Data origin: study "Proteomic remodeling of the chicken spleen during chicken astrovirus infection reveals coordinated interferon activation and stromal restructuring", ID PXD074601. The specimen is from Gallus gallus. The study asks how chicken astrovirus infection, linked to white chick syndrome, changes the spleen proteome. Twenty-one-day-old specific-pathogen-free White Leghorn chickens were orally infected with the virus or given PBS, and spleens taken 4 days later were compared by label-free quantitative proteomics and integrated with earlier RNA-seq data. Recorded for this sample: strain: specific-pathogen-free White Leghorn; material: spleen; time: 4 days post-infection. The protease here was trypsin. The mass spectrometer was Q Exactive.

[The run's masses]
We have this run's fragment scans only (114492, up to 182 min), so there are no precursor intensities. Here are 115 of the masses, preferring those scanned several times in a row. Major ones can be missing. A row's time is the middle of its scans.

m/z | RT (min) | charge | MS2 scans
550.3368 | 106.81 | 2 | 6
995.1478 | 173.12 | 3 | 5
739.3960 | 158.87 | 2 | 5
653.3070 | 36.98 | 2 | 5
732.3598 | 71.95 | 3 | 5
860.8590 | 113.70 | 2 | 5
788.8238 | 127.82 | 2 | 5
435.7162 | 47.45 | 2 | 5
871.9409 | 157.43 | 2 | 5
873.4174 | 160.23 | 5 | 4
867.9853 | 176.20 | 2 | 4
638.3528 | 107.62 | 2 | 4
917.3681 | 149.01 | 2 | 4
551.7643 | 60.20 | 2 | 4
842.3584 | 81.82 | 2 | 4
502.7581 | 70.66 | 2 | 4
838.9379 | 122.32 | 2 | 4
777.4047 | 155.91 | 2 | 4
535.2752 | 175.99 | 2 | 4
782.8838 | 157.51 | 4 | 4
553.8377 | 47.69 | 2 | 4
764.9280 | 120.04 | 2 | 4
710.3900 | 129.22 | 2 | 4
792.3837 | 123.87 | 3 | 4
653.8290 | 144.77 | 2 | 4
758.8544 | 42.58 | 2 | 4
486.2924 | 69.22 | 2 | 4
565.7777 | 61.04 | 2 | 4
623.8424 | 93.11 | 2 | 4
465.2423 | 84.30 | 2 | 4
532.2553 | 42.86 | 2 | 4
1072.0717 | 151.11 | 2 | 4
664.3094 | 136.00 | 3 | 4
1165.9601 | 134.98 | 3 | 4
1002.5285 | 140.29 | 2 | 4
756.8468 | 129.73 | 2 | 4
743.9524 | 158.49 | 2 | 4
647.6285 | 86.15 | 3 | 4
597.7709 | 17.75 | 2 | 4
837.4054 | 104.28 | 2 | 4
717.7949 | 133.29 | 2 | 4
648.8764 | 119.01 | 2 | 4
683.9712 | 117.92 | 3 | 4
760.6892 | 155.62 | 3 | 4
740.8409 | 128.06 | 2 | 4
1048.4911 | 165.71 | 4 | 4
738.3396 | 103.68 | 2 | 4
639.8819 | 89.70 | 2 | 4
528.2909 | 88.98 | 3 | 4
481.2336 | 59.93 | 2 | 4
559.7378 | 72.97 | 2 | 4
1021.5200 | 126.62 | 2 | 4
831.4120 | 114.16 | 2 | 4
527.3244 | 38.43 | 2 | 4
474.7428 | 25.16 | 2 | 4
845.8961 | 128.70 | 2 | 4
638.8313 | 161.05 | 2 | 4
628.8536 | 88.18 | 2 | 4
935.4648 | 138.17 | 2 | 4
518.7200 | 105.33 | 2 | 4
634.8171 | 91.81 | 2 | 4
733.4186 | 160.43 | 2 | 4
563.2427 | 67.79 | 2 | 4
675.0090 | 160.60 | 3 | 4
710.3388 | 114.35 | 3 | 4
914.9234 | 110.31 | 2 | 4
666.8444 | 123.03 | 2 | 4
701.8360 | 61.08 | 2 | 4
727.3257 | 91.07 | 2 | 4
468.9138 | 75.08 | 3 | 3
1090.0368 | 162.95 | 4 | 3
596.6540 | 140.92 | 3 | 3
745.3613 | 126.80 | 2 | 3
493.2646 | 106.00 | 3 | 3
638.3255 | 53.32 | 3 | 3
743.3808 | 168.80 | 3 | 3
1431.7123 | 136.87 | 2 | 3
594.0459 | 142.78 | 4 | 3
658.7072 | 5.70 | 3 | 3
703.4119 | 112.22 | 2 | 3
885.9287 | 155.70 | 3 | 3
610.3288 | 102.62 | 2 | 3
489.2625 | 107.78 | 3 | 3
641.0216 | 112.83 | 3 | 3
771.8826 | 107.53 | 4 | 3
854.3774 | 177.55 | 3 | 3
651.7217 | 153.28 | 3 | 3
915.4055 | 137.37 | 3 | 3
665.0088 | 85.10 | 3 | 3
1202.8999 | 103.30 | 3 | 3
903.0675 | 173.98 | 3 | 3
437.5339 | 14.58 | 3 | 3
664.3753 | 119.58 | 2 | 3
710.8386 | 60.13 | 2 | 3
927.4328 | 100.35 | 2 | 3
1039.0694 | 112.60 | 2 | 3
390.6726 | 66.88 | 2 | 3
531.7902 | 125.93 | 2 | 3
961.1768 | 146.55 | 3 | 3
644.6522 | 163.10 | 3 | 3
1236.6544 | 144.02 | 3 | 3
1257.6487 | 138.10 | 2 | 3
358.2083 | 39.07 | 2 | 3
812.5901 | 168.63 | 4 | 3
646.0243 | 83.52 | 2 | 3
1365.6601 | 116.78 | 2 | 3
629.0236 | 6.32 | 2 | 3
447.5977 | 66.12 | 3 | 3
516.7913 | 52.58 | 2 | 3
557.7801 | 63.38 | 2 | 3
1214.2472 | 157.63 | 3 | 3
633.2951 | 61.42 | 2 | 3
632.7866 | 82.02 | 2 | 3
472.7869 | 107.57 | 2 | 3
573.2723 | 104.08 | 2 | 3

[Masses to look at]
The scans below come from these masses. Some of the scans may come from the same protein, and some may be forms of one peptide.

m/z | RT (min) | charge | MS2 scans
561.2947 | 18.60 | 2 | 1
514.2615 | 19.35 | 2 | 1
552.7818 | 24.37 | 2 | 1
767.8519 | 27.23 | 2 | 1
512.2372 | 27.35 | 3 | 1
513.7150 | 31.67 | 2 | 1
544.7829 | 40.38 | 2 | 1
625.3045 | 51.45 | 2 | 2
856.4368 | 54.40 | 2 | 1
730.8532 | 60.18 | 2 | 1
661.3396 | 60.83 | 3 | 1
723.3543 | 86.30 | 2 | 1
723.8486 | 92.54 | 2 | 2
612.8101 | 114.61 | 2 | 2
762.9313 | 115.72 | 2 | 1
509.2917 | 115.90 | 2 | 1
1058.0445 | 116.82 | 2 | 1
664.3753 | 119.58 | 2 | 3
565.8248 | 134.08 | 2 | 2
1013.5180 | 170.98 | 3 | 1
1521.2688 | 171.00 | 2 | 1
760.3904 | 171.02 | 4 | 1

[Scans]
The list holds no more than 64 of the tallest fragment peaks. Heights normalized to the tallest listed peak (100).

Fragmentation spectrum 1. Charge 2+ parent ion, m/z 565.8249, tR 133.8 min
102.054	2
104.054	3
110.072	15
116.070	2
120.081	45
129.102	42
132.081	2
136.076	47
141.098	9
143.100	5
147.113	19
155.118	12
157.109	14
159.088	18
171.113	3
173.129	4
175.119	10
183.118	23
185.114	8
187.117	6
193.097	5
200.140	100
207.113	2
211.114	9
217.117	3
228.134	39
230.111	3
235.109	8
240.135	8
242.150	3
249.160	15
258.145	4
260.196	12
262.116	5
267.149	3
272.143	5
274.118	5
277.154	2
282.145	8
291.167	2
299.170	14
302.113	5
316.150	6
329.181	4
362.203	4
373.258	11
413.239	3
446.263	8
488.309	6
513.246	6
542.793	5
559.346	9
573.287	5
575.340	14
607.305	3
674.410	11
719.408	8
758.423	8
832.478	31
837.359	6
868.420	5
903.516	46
Sequence: NLASAVSDLLK
Reliability: 99%
Explained peaks: 129.102 = y1-H2O | 147.113 = y1 | 171.113 = internal AV | 200.140 = a2 | 228.134 = b2 | 240.135 = internal SAV-H2O | 258.145 = internal SAV | 260.196 = y2 | 282.145 = b3-NH3 | 299.170 = b3 | 316.150 = internal SDL | 329.181 = internal ASAV | 488.309 = y4 | 575.340 = y5 | 674.410 = y6 | 832.478 = y8 | 903.516 = y9

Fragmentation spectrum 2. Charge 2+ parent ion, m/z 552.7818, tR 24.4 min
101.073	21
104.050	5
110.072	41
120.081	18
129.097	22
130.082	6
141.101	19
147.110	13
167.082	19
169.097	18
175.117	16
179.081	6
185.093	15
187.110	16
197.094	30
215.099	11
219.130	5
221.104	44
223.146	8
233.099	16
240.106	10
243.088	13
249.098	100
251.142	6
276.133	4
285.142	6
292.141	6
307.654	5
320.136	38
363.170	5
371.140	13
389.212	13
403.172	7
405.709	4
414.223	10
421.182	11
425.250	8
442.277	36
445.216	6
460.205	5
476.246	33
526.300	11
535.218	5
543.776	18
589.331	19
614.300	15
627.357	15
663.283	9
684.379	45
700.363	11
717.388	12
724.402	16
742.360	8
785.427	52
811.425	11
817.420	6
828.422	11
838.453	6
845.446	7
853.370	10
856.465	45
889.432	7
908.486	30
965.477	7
Sequence: [-17.0265]-QHATGGQPIGR
Reliability: 99%
Explained peaks: 110.072 = H immonium | 175.117 = y1 | 221.104 = a2 | 249.098 = b2 | 292.141 = a3 | 320.136 = b3 | 403.172 = b4-H2O | 421.182 = b4 | 425.250 = y4-NH3 | 442.277 = y4 | 543.776 = precursor-H2O++ | 627.357 = y6 | 663.283 = b7 | 684.379 = y7 | 785.427 = y8 | 838.453 = y9-H2O | 856.465 = y9

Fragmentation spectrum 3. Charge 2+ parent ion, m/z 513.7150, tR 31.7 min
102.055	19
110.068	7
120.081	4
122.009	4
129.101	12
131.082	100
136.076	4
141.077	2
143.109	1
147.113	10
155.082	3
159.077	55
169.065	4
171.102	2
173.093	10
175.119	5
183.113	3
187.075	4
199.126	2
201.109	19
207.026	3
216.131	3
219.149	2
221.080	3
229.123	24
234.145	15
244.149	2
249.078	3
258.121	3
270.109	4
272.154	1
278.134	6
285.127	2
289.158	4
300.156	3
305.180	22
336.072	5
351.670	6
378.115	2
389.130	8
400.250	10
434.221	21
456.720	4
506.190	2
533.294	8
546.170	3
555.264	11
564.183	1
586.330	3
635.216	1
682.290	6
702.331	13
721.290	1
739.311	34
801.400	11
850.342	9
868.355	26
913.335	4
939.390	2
Sequence: SAEGC[+45.9877]VEASK
Reliability: 99%
Explained peaks: 102.055 = E immonium | 129.101 = y1-H2O | 131.082 = a2 | 147.113 = y1 | 159.077 = b2 | 207.026 = internal GC[+45.9877] | 234.145 = y2 | 270.109 = b3-H2O | 300.156 = internal VEA | 305.180 = y3 | 378.115 = internal C[+45.9877]VE | 434.221 = y4 | 533.294 = y5 | 682.290 = y6 | 739.311 = y7 | 850.342 = y8-H2O | 868.355 = y8 | 939.390 = y9

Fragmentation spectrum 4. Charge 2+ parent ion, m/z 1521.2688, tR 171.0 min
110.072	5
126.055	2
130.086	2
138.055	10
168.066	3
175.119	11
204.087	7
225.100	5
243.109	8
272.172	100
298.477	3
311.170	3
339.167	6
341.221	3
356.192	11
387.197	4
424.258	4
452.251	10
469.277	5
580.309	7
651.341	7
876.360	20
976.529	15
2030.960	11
Sequence: QNLLQ[+0.9840]AAGLVGQTSGELLQQIGESDTDPR with an M+2 precursor
Reliability: 40%
Not ruled out: QNLLQAAGLVGQTSGELLQQIGESDTDPR with an M+3 precursor 35%
The 1 Da shift has two readings: isotope or deamidation.
Explained peaks (top candidate): 175.119 = y1 | 225.100 = b2-H2O | 243.109 = b2 | 272.172 = y2 | 339.167 = b3-NH3 | 356.192 = b3 | 387.197 = y3 | 452.251 = b4-NH3 | 469.277 = b4 | 580.309 = b5-H2O | 651.341 = b6-H2O | 876.360 = y8 | 2030.960 = y19

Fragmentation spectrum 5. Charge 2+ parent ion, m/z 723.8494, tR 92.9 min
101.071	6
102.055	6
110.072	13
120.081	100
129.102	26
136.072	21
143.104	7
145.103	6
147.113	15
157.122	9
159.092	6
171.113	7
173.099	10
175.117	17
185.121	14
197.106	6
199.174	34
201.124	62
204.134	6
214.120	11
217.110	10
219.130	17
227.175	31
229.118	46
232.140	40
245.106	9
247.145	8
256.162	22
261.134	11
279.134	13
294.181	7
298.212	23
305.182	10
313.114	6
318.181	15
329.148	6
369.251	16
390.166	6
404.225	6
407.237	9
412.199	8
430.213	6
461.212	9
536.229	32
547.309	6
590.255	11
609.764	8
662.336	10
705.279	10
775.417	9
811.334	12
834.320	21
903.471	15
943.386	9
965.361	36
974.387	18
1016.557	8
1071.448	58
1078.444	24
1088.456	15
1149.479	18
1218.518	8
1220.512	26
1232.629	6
Sequence: LLAALMEDEGGN[+0.9840]GR
Reliability: 98%
Explained peaks: 102.055 = E immonium | 175.117 = y1 | 227.175 = b2 | 232.140 = y2 | 298.212 = b3 | 369.251 = b4 | 461.212 = y5 | 590.255 = y6 | 705.279 = y7 | 834.320 = y8 | 965.361 = y9 | 1078.444 = y10 | 1149.479 = y11 | 1220.512 = y12

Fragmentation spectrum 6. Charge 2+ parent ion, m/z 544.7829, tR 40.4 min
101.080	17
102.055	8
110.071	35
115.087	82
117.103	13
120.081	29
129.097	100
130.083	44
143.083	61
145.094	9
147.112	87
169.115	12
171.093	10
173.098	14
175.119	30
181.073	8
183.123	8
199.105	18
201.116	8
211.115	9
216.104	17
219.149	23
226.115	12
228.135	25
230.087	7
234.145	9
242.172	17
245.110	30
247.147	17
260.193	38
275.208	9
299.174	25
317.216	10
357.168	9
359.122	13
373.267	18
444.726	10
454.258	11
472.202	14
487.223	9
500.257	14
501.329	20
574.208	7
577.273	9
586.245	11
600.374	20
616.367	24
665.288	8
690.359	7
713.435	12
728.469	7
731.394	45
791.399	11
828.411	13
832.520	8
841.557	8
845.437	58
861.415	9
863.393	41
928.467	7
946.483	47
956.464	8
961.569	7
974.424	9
Sequence: AATNDDQLLK
Reliability: 99%
Explained peaks: 115.087 = a2 | 143.083 = b2 | 147.112 = y1 | 260.193 = y2 | 359.122 = internal DDQ | 472.202 = internal DDQL | 500.257 = y9-H2O++ | 616.367 = y5 | 731.394 = y6 | 828.411 = y7-NH3 | 845.437 = y7 | 928.467 = y8-H2O | 946.483 = y8

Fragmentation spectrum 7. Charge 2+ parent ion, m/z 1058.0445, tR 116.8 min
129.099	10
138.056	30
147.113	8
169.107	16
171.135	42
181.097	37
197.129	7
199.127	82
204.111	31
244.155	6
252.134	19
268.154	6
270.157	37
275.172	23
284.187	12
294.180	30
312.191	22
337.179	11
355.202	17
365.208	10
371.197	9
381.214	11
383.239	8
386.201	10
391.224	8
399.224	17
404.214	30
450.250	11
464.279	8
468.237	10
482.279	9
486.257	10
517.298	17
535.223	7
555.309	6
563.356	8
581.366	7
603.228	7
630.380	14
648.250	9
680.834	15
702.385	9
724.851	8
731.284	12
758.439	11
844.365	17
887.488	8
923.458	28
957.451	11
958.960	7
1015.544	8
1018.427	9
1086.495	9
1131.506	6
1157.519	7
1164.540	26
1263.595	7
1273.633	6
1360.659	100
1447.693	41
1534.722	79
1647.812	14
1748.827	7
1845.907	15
Sequence: VVAPTISSPVC[+45.9877]QEQLIEAGK
Reliability: 99%
Explained peaks: 147.113 = y1 | 197.129 = internal PV | 275.172 = y3 | 294.180 = internal PTI-H2O | 312.191 = internal PTI | 386.201 = y4-H2O | 399.224 = internal PTIS | 404.214 = y4 | 486.257 = internal PTISS | 517.298 = y5 | 563.356 = b6-H2O | 581.366 = b6 | 603.228 = internal PVC[+45.9877]QE | 630.380 = y6 | 680.834 = y12++ | 731.284 = internal PVC[+45.9877]QEQ | 758.439 = y7 | 887.488 = y8 | 923.458 = y17++ | 1015.544 = y9 | 1164.540 = y10 | 1360.659 = y12 | 1447.693 = y13 | 1534.722 = y14 | 1647.812 = y15 | 1845.907 = y17

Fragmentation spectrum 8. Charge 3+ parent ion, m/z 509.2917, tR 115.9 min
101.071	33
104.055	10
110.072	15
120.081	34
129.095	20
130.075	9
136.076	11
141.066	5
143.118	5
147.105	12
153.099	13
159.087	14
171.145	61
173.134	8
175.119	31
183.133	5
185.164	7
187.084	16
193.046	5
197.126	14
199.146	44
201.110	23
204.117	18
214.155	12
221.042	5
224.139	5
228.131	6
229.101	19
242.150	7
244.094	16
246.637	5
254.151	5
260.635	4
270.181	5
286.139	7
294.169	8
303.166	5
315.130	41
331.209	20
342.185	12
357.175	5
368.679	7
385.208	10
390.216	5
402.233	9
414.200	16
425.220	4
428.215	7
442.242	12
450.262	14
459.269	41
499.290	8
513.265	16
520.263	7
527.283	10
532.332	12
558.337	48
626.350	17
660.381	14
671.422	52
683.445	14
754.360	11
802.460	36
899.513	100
Sequence: VVADQIPMLVQGVR with an M+1 precursor
Reliability: 99%
Explained peaks: 101.071 = Q immonium | 104.055 = M immonium | 175.119 = y1 | 199.146 = b2 | 214.155 = internal QI-CO | 229.101 = internal PM | 242.150 = internal QI | 244.094 = internal DQ | 270.181 = b3 | 286.139 = internal VAD | 315.130 = internal ADQ | 331.209 = y3 | 342.185 = internal IPM | 357.175 = internal DQI | 385.208 = b4 | 414.200 = internal VADQ | 428.215 = internal ADQI | 442.242 = y4-NH3 | 450.262 = y8++ | 459.269 = y4 | 513.265 = b5 | 558.337 = y5 | 626.350 = b6 | 671.422 = y6 | 802.460 = y7 | 899.513 = y8

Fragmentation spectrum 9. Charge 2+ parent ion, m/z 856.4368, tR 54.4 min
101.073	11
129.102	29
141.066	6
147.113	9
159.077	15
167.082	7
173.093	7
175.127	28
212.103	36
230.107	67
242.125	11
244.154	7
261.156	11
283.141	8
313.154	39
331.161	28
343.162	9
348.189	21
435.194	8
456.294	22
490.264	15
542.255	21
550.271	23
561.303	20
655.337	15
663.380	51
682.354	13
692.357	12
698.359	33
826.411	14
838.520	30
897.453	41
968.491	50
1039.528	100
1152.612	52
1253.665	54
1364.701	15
Sequence: ASATQTIAAAQHAAASNK
Reliability: 99%
Explained peaks: 129.102 = y1-H2O | 141.066 = b2-H2O | 147.113 = y1 | 159.077 = b2 | 173.093 = internal AT | 212.103 = b3-H2O | 261.156 = y2 | 313.154 = b4-H2O | 331.161 = b4 | 348.189 = y3 | 490.264 = y5 | 542.255 = b6-H2O | 561.303 = y6 | 655.337 = b7-H2O | 682.354 = y14-H2O++ | 698.359 = y7 | 826.411 = y8 | 897.453 = y9 | 968.491 = y10 | 1039.528 = y11 | 1152.612 = y12 | 1253.665 = y13 | 1364.701 = b15

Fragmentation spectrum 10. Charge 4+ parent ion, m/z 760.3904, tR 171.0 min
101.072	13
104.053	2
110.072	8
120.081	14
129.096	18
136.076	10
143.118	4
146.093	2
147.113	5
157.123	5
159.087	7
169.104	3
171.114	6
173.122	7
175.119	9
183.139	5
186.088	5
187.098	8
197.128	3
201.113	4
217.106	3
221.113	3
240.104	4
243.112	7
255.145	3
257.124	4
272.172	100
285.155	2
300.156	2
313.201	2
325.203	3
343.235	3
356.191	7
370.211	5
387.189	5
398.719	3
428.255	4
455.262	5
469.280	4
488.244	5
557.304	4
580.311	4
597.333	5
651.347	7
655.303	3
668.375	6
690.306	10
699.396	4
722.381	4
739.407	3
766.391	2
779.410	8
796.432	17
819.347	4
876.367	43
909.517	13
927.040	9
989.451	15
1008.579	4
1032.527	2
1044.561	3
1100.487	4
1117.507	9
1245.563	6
Sequence: QNLLQAAGLVGQTSGELLQQIGESDTDPR
Reliability: 99%
Explained peaks: 101.072 = a1 | 143.118 = internal GL-CO | 171.114 = internal GL | 175.119 = y1 | 186.088 = internal GQ | 243.112 = b2 | 255.145 = y2-NH3 | 257.124 = internal QQ | 272.172 = y2 | 285.155 = internal VGQ | 300.156 = internal GEL | 356.191 = b3 | 370.211 = internal LQQ | 387.189 = internal SGEL | 469.280 = b4 | 488.244 = y4 | 580.311 = b5-NH3 | 597.333 = b5 | 651.347 = b6-NH3 | 668.375 = b6 | 690.306 = y6 | 722.381 = b7-NH3 | 739.407 = b7 | 779.410 = b8-NH3 | 796.432 = b8 | 819.347 = y7 | 876.367 = y8 | 909.517 = b9 | 989.451 = y9 | 1008.579 = b10 | 1100.487 = y10-NH3 | 1117.507 = y10 | 1245.563 = y11

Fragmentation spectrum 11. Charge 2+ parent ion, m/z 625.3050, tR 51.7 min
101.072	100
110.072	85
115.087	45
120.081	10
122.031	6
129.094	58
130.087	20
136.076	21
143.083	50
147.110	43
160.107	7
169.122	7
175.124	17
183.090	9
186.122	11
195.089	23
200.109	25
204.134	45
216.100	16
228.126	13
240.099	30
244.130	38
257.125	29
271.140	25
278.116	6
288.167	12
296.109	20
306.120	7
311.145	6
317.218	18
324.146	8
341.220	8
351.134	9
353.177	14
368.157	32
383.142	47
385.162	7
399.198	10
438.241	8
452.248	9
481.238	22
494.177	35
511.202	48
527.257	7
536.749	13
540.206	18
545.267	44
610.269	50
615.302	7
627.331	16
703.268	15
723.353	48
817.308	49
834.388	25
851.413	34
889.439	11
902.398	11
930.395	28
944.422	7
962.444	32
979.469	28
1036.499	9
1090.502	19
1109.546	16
Sequence: AAQQQLVQSC[+45.9877]K
Reliability: 99%
Explained peaks: 101.072 = Q immonium | 115.087 = a2 | 130.087 = y1-NH3 | 143.083 = b2 | 216.100 = internal QS | 257.125 = internal QQ | 271.140 = b3 | 296.109 = y2 | 341.220 = internal QLV | 353.177 = y6-H2O++ | 383.142 = y3 | 399.198 = b4 | 481.238 = y8-H2O++ | 494.177 = y4-NH3 | 511.202 = y4 | 527.257 = b5 | 545.267 = y9-H2O++ | 610.269 = y5 | 723.353 = y6 | 834.388 = y7-NH3 | 851.413 = y7 | 962.444 = y8-NH3 | 979.469 = y8 | 1090.502 = y9-NH3

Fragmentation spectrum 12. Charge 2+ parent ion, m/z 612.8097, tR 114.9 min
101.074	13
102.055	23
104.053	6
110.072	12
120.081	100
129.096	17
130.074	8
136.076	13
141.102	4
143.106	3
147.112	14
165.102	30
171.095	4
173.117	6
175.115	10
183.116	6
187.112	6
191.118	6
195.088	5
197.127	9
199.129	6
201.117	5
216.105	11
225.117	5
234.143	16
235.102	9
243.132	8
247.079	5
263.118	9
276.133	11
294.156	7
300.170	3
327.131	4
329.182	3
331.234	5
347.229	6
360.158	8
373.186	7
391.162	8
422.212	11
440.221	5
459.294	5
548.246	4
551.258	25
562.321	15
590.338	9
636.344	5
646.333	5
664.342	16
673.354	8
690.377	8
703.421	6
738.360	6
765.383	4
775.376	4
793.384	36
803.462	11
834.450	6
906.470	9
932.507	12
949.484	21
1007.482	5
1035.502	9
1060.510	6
Sequence: FQDMLMQLAK
Reliability: 99%
Explained peaks: 104.053 = M immonium | 120.081 = F immonium | 147.112 = y1 | 276.133 = b2 | 331.234 = y3 | 360.158 = internal DML | 391.162 = b3 | 459.294 = y4 | 590.338 = y5 | 703.421 = y6 | 834.450 = y7 | 949.484 = y8 | 1007.482 = b8 | 1060.510 = b9-H2O

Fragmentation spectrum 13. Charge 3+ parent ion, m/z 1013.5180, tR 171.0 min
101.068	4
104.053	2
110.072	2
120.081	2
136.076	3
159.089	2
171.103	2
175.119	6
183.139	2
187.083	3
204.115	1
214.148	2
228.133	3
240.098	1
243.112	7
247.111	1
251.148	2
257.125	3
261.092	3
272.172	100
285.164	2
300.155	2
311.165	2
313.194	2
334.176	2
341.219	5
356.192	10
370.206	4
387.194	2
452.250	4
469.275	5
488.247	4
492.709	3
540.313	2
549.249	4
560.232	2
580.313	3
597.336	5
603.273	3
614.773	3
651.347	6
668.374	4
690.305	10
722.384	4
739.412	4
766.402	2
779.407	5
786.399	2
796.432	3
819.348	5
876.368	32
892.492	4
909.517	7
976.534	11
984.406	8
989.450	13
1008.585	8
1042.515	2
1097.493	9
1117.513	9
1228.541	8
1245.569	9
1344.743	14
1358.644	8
The same neutral mass as scan 10, in a different charge state and at about the same time. Shared peaks include that scan's y2, y4, y6, y7, y8, y9, y10 and y11.
Sequence: QNLLQAAGLVGQTSGELLQQIGESDTDPR
Reliability: 99%
Explained peaks: 175.119 = y1 | 228.133 = internal NL | 243.112 = b2 | 257.125 = internal QQ | 272.172 = y2 | 300.155 = internal GEL | 341.219 = internal NLL | 356.192 = b3 | 370.206 = internal LQQ | 387.194 = y3 | 452.250 = b4-NH3 | 469.275 = b4 | 488.247 = y4 | 580.313 = b5-NH3 | 597.336 = b5 | 603.273 = y5 | 614.773 = y11-NH3++ | 651.347 = b6-NH3 | 668.374 = b6 | 690.305 = y6 | 722.384 = b7-NH3 | 739.412 = b7 | 779.407 = b8-NH3 | 796.432 = b8 | 819.348 = y7 | 876.368 = y8 | 892.492 = b9-NH3 | 909.517 = b9 | 989.450 = y9 | 1008.585 = b10 | 1117.513 = y10 | 1228.541 = y11-NH3 | 1245.569 = y11 | 1358.644 = y12
Apparently also in the isolation window: HLEGMSEEAIMELNLPTGIPIVYELDK, 3+, precursor 1014.51. Ions: 251.148 = b2 | 766.402 = y6 | 976.534 = y8 | 984.406 = b9 | 1097.493 = b10 | 1344.743 = y12

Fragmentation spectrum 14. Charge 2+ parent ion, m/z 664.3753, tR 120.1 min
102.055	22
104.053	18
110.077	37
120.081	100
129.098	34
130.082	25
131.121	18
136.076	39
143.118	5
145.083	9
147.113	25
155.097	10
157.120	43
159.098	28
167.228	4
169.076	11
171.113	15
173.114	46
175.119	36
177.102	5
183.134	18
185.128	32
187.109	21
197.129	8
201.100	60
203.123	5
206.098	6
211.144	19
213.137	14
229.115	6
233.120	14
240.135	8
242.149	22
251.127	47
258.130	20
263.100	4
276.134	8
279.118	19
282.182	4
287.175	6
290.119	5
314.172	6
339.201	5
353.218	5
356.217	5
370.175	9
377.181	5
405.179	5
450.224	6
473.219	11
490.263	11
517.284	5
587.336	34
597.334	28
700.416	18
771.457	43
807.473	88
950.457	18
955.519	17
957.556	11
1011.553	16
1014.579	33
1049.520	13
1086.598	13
Sequence: AELGSVALPAIMR
Reliability: 98%
Explained peaks: 102.055 = E immonium | 104.053 = M immonium | 175.119 = y1 | 314.172 = b3 | 587.336 = y5 | 700.416 = y6 | 771.457 = y7 | 957.556 = y9 | 1014.579 = y10

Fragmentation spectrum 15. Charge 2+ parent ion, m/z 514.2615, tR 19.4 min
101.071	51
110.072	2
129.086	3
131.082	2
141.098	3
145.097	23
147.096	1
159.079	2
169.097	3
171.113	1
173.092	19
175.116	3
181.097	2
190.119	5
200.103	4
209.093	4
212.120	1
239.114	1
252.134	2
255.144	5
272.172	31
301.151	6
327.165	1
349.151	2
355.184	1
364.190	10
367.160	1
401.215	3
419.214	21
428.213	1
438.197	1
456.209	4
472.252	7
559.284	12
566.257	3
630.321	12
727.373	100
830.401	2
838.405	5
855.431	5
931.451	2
Sequence: TAQPASAEPR
Reliability: 99%
Explained peaks: 101.071 = Q immonium | 145.097 = a2 | 169.097 = internal PA | 173.092 = b2 | 200.103 = internal AQ | 255.144 = y2-NH3 | 272.172 = y2 | 301.151 = b3 | 327.165 = internal PASA | 355.184 = y7-H2O++ | 364.190 = y7++ | 401.215 = y3 | 419.214 = y8-H2O++ | 456.209 = internal PASAE | 472.252 = y4 | 559.284 = y5 | 630.321 = y6 | 727.373 = y7 | 838.405 = y8-NH3 | 855.431 = y8

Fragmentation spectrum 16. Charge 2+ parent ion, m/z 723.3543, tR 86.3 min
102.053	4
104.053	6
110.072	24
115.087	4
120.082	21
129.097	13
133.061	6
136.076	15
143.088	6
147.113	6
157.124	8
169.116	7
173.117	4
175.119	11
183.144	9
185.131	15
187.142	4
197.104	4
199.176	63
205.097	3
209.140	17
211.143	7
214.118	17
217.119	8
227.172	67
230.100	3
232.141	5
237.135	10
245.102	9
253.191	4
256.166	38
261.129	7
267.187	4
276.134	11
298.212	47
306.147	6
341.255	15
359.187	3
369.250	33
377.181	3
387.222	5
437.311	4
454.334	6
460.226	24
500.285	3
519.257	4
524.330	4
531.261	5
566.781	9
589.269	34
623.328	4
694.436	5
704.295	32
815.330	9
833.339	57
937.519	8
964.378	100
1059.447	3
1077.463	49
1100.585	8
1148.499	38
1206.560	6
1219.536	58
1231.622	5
Against scan 5, this peptide measures about 0.99 Da lighter. Recurring here: scan 5's b3, b4, y1 and y2. Moved by the same mass: scan 5's y5 to 460.226, y6 to 589.269, y7 to 704.295, y8 to 833.339, y9 to 964.378.
Sequence: LLAALMEDEGGNGR
Reliability: 99%
Explained peaks: 104.053 = M immonium | 175.119 = y1 | 232.141 = y2 | 256.166 = internal LAA | 298.212 = b3 | 341.255 = a4 | 369.250 = b4 | 460.226 = y5 | 589.269 = y6 | 704.295 = y7 | 815.330 = y8-H2O | 833.339 = y8 | 964.378 = y9 | 1059.447 = y10-H2O | 1077.463 = y10 | 1148.499 = y11 | 1219.536 = y12

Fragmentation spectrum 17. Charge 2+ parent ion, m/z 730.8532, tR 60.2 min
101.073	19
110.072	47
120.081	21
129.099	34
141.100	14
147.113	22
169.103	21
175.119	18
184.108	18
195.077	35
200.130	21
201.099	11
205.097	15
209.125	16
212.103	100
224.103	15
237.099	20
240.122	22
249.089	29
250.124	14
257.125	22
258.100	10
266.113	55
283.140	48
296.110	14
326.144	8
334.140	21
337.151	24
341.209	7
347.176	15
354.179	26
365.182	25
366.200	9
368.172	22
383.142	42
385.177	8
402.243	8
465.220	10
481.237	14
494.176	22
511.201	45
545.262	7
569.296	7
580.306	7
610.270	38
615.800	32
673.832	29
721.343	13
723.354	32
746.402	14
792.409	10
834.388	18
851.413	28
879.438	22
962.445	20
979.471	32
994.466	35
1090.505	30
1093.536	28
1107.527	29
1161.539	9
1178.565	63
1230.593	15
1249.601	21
Relative to scan 11, this peptide measures about 211.10 Da heavier. Recurring here: that scan's y2, y3, y4, y5, y6, y7 and y8. Shifted by that mass: scan 11's b2 to 354.179 (b4 here).
Sequence: NPAAQQQLVQSC[+45.9877]K
Reliability: 99%
Explained peaks: 147.113 = y1 | 184.108 = a2 | 195.077 = b2-NH3 | 212.103 = b2 | 257.125 = internal QQ | 266.113 = b3-NH3 | 283.140 = b3 | 296.110 = y2 | 337.151 = b4-NH3 | 354.179 = b4 | 383.142 = y3 | 481.237 = y8-H2O++ | 494.176 = y4-NH3 | 511.201 = y4 | 545.262 = y9-H2O++ | 610.270 = y5 | 673.832 = y12++ | 723.354 = y6 | 834.388 = y7-NH3 | 851.413 = y7 | 962.445 = y8-NH3 | 979.471 = y8 | 1090.505 = y9-NH3 | 1107.527 = y9 | 1161.539 = y10-NH3 | 1178.565 = y10 | 1249.601 = y11

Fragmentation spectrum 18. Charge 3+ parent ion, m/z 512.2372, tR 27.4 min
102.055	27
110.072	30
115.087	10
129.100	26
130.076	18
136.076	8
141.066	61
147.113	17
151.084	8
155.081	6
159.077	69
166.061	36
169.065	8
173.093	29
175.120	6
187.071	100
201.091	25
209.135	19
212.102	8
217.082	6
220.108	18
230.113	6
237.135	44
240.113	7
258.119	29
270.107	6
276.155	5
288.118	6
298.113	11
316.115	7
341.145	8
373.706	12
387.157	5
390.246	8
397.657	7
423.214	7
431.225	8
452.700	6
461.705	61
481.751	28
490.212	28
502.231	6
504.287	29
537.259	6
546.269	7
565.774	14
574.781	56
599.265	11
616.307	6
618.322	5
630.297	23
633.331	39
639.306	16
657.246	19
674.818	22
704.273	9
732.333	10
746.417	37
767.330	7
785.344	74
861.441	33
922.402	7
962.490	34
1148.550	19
Sequence: ADAEGETDLENSRK
Reliability: 99%
Explained peaks: 102.055 = E immonium | 147.113 = y1 | 159.077 = a2 | 187.071 = b2 | 217.082 = internal TD | 230.113 = a3 | 270.107 = internal GET-H2O | 288.118 = internal GET | 316.115 = internal DAE | 373.706 = y6++ | 390.246 = y3 | 431.225 = y7++ | 481.751 = y8++ | 504.287 = y4 | 537.259 = y9-H2O++ | 546.269 = y9++ | 565.774 = y10-H2O++ | 574.781 = y10++ | 616.307 = y5-NH3 | 630.297 = y11-H2O++ | 633.331 = y5 | 639.306 = y11++ | 674.818 = y12++ | 732.333 = y13++ | 746.417 = y6 | 861.441 = y7 | 962.490 = y8 | 1148.550 = y10

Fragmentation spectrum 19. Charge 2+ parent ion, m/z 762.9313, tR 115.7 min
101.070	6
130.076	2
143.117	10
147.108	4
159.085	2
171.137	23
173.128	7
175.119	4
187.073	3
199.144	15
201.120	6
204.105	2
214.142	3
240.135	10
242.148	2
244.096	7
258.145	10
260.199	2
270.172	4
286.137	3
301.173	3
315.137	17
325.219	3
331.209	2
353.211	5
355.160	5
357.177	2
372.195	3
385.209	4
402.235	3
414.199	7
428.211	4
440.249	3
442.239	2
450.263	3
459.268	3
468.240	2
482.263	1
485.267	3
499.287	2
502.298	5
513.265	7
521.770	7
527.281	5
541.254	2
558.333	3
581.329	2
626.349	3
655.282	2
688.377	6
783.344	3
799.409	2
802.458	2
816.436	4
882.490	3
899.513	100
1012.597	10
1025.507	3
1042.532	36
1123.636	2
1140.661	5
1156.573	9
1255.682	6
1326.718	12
Sequence: VVADQIPMLVQGVR
Reliability: 99%
Explained peaks: 101.070 = Q immonium | 175.119 = y1 | 187.073 = internal AD | 199.144 = b2 | 242.148 = internal QI | 331.209 = y3 | 357.177 = internal DQI | 385.209 = b4 | 414.199 = internal VADQ | 428.211 = internal ADQI | 442.239 = y4-NH3 | 450.263 = y8++ | 459.268 = y4 | 513.265 = b5 | 558.333 = y5 | 626.349 = b6 | 802.458 = y7 | 882.490 = y8-NH3 | 899.513 = y8 | 1012.597 = y9 | 1123.636 = y10-NH3 | 1140.661 = y10 | 1255.682 = y11 | 1326.718 = y12
Apparently also in the isolation window: GISLNPEQWNQLK, 2+, precursor 763.90. Ions: 258.145 = b3 | 260.199 = y2 | 502.298 = y4 | 688.377 = y5 | 816.436 = y6 | 1025.507 = b9 | 1042.532 = y8 | 1156.573 = y9

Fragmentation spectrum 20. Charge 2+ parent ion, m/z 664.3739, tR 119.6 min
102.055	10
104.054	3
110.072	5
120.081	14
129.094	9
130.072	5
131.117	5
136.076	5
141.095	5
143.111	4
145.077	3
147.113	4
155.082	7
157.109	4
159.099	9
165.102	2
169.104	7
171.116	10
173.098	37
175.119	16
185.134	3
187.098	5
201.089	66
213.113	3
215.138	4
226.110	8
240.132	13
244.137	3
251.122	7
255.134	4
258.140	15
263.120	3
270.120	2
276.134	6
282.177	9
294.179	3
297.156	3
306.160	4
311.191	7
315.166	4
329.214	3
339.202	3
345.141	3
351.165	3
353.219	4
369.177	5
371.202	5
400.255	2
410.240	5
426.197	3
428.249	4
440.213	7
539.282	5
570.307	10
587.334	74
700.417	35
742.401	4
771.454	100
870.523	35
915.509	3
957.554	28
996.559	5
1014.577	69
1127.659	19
Same precursor as scan 14. Recurring here: that scan's y1, y5, y6, y7, y9 and y10.
Sequence: AELGSVALPAIMR
Reliability: 99%
Explained peaks: 102.055 = E immonium | 104.054 = M immonium | 157.109 = y1-H2O | 175.119 = y1 | 201.089 = b2 | 306.160 = y2 | 315.166 = internal GSVA | 353.219 = internal ALPA | 440.213 = b5-H2O | 539.282 = b6-H2O | 570.307 = y5-NH3 | 587.334 = y5 | 700.417 = y6 | 771.454 = y7 | 870.523 = y8 | 957.554 = y9 | 996.559 = y10-H2O | 1014.577 = y10 | 1127.659 = y11

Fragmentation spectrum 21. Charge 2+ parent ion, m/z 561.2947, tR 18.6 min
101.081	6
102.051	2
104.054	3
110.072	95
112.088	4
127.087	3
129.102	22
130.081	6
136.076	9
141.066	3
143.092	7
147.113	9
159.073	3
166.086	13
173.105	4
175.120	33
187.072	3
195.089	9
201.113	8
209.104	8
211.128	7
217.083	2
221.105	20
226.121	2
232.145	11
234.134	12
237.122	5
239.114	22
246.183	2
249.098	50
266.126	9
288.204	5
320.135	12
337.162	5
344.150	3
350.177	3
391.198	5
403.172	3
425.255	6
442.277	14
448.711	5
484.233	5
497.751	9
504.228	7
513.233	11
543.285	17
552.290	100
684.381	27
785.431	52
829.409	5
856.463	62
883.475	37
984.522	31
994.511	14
Against scan 2, the neutral mass is about 17.03 Da heavier. Recurring here: scan 2's y1, y4, y7, y8 and y9. Shifted by that mass: scan 2's b2 to 266.126, b3 to 337.162.
Sequence: QHATGGQPIGR
Reliability: 98%
Explained peaks: 110.072 = H immonium | 112.088 = R-NH3 immonium | 175.120 = y1 | 209.104 = internal HA | 226.121 = internal QP | 239.114 = b5-H2O++ | 249.098 = b2-NH3 | 266.126 = b2 | 320.135 = b3-NH3 | 337.162 = b3 | 425.255 = y4-NH3 | 442.277 = y4 | 552.290 = precursor-H2O++ | 684.381 = y7 | 785.431 = y8 | 856.463 = y9

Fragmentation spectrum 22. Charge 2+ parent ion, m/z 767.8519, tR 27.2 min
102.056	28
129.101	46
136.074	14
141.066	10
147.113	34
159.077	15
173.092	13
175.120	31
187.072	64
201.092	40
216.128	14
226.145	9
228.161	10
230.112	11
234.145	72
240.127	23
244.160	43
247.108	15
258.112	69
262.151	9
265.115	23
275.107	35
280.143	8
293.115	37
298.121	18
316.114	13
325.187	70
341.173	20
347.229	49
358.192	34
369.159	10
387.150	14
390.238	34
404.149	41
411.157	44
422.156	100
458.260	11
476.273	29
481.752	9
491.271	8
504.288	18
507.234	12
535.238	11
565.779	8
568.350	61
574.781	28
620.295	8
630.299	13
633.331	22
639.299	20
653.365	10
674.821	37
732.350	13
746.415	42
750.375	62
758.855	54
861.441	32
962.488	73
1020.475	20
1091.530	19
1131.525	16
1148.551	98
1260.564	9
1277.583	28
The same neutral mass as scan 18, at another charge and at about the same time. The peaks in common include that scan's y6, y7, y8, y8++, y10, y10++, y11++ and y12++.
Sequence: ADAEGETDLENSRK
Reliability: 99%
Explained peaks: 102.056 = E immonium | 129.101 = y1-H2O | 147.113 = y1 | 159.077 = a2 | 187.072 = b2 | 230.112 = a3 | 258.112 = b3 | 316.114 = internal DAE | 387.150 = b4 | 481.752 = y8++ | 504.288 = y4 | 565.779 = y10-H2O++ | 574.781 = y10++ | 630.299 = y11-H2O++ | 633.331 = y5 | 639.299 = y11++ | 674.821 = y12++ | 746.415 = y6 | 758.855 = precursor-H2O++ | 861.441 = y7 | 962.488 = y8 | 1091.530 = y9 | 1131.525 = y10-NH3 | 1148.551 = y10 | 1260.564 = y11-NH3 | 1277.583 = y11

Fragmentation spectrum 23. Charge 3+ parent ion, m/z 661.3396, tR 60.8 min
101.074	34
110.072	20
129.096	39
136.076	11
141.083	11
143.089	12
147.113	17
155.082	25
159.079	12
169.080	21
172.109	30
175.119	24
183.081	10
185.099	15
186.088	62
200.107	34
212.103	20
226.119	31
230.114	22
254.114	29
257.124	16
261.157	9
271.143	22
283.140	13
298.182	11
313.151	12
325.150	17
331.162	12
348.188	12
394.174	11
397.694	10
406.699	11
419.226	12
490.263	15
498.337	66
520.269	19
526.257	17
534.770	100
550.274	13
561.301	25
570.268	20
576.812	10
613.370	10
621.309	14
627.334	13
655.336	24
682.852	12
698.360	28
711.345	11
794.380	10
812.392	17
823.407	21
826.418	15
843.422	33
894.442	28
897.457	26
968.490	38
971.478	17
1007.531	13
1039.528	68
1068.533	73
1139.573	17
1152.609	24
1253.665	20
Compared with scan 9, this peptide measures about 270.14 Da heavier. Recurring here: that scan's y6, y7, y8, y9, y10, y11, y12 and y13.
Sequence: QAAASATQTIAAAQHAAASNK
Reliability: 99%
Explained peaks: 110.072 = H immonium | 147.113 = y1 | 172.109 = a2 | 212.103 = internal TQ-H2O | 230.114 = internal TQ | 254.114 = b3-NH3 | 261.157 = y2 | 271.143 = b3 | 325.150 = b4-NH3 | 331.162 = y3-NH3 | 348.188 = y3 | 419.226 = y4 | 490.263 = y5 | 520.269 = y11++ | 561.301 = y6 | 576.812 = y12++ | 627.334 = y13++ | 655.336 = precursor-H2O+++ | 682.852 = y14-NH3++ | 698.360 = y7 | 711.345 = b8-H2O | 812.392 = b9-H2O | 826.418 = y8 | 897.457 = y9 | 968.490 = y10 | 1039.528 = y11 | 1068.533 = b12-NH3 | 1139.573 = b13-NH3 | 1152.609 = y12 | 1253.665 = y13

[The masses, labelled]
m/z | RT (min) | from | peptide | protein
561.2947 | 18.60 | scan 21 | QHATGGQPIGR | TLN1
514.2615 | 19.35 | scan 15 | TAQPASAEPR | TLN1
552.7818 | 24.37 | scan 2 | [-17.0265]-QHATGGQPIGR | TLN1
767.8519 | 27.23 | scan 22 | ADAEGETDLENSRK | TLN1
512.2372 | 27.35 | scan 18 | ADAEGETDLENSRK | TLN1
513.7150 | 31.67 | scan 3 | SAEGC[+45.9877]VEASK | TLN1
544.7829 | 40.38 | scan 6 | AATNDDQLLK | TLN1
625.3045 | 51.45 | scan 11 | AAQQQLVQSC[+45.9877]K | TLN1
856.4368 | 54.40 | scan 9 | ASATQTIAAAQHAAASNK | TLN1
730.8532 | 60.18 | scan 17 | NPAAQQQLVQSC[+45.9877]K | TLN1
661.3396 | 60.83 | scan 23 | QAAASATQTIAAAQHAAASNK | TLN1
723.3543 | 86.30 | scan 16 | LLAALMEDEGGNGR | TLN1
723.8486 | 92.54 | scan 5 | LLAALMEDEGGN[+0.9840]GR | TLN1
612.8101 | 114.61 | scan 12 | FQDMLMQLAK | TLN1
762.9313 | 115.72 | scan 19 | VVADQIPMLVQGVR | TLN1
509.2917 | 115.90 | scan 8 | VVADQIPMLVQGVR with an M+1 precursor | TLN1
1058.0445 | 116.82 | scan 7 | VVAPTISSPVC[+45.9877]QEQLIEAGK | TLN1
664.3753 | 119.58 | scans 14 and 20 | AELGSVALPAIMR | TLN1
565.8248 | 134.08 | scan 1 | NLASAVSDLLK | TLN1
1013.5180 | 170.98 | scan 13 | QNLLQAAGLVGQTSGELLQQIGESDTDPR | TLN1
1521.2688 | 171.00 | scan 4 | QNLLQ[+0.9840]AAGLVGQTSGELLQQIGESDTDPR with an M+2 precursor (only a guess) | TLN1, if the peptide is right
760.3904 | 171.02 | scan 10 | QNLLQAAGLVGQTSGELLQQIGESDTDPR | TLN1

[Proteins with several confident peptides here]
- Scans 1, 2, 3, 5, 6, 7, 8, 9, 10, 11, 12, 13, 14, 15, 16, 17, 18, 19, 20, 21, 22 and 23: 16 peptides of Talin-1 (TLN1, P54939). These scans cover residues 442-454, 593-606, 614-673, 722-741, 746-765, 787-797, 842-855 and 923-970 of its 2541 residues. Scan 4 may belong here too.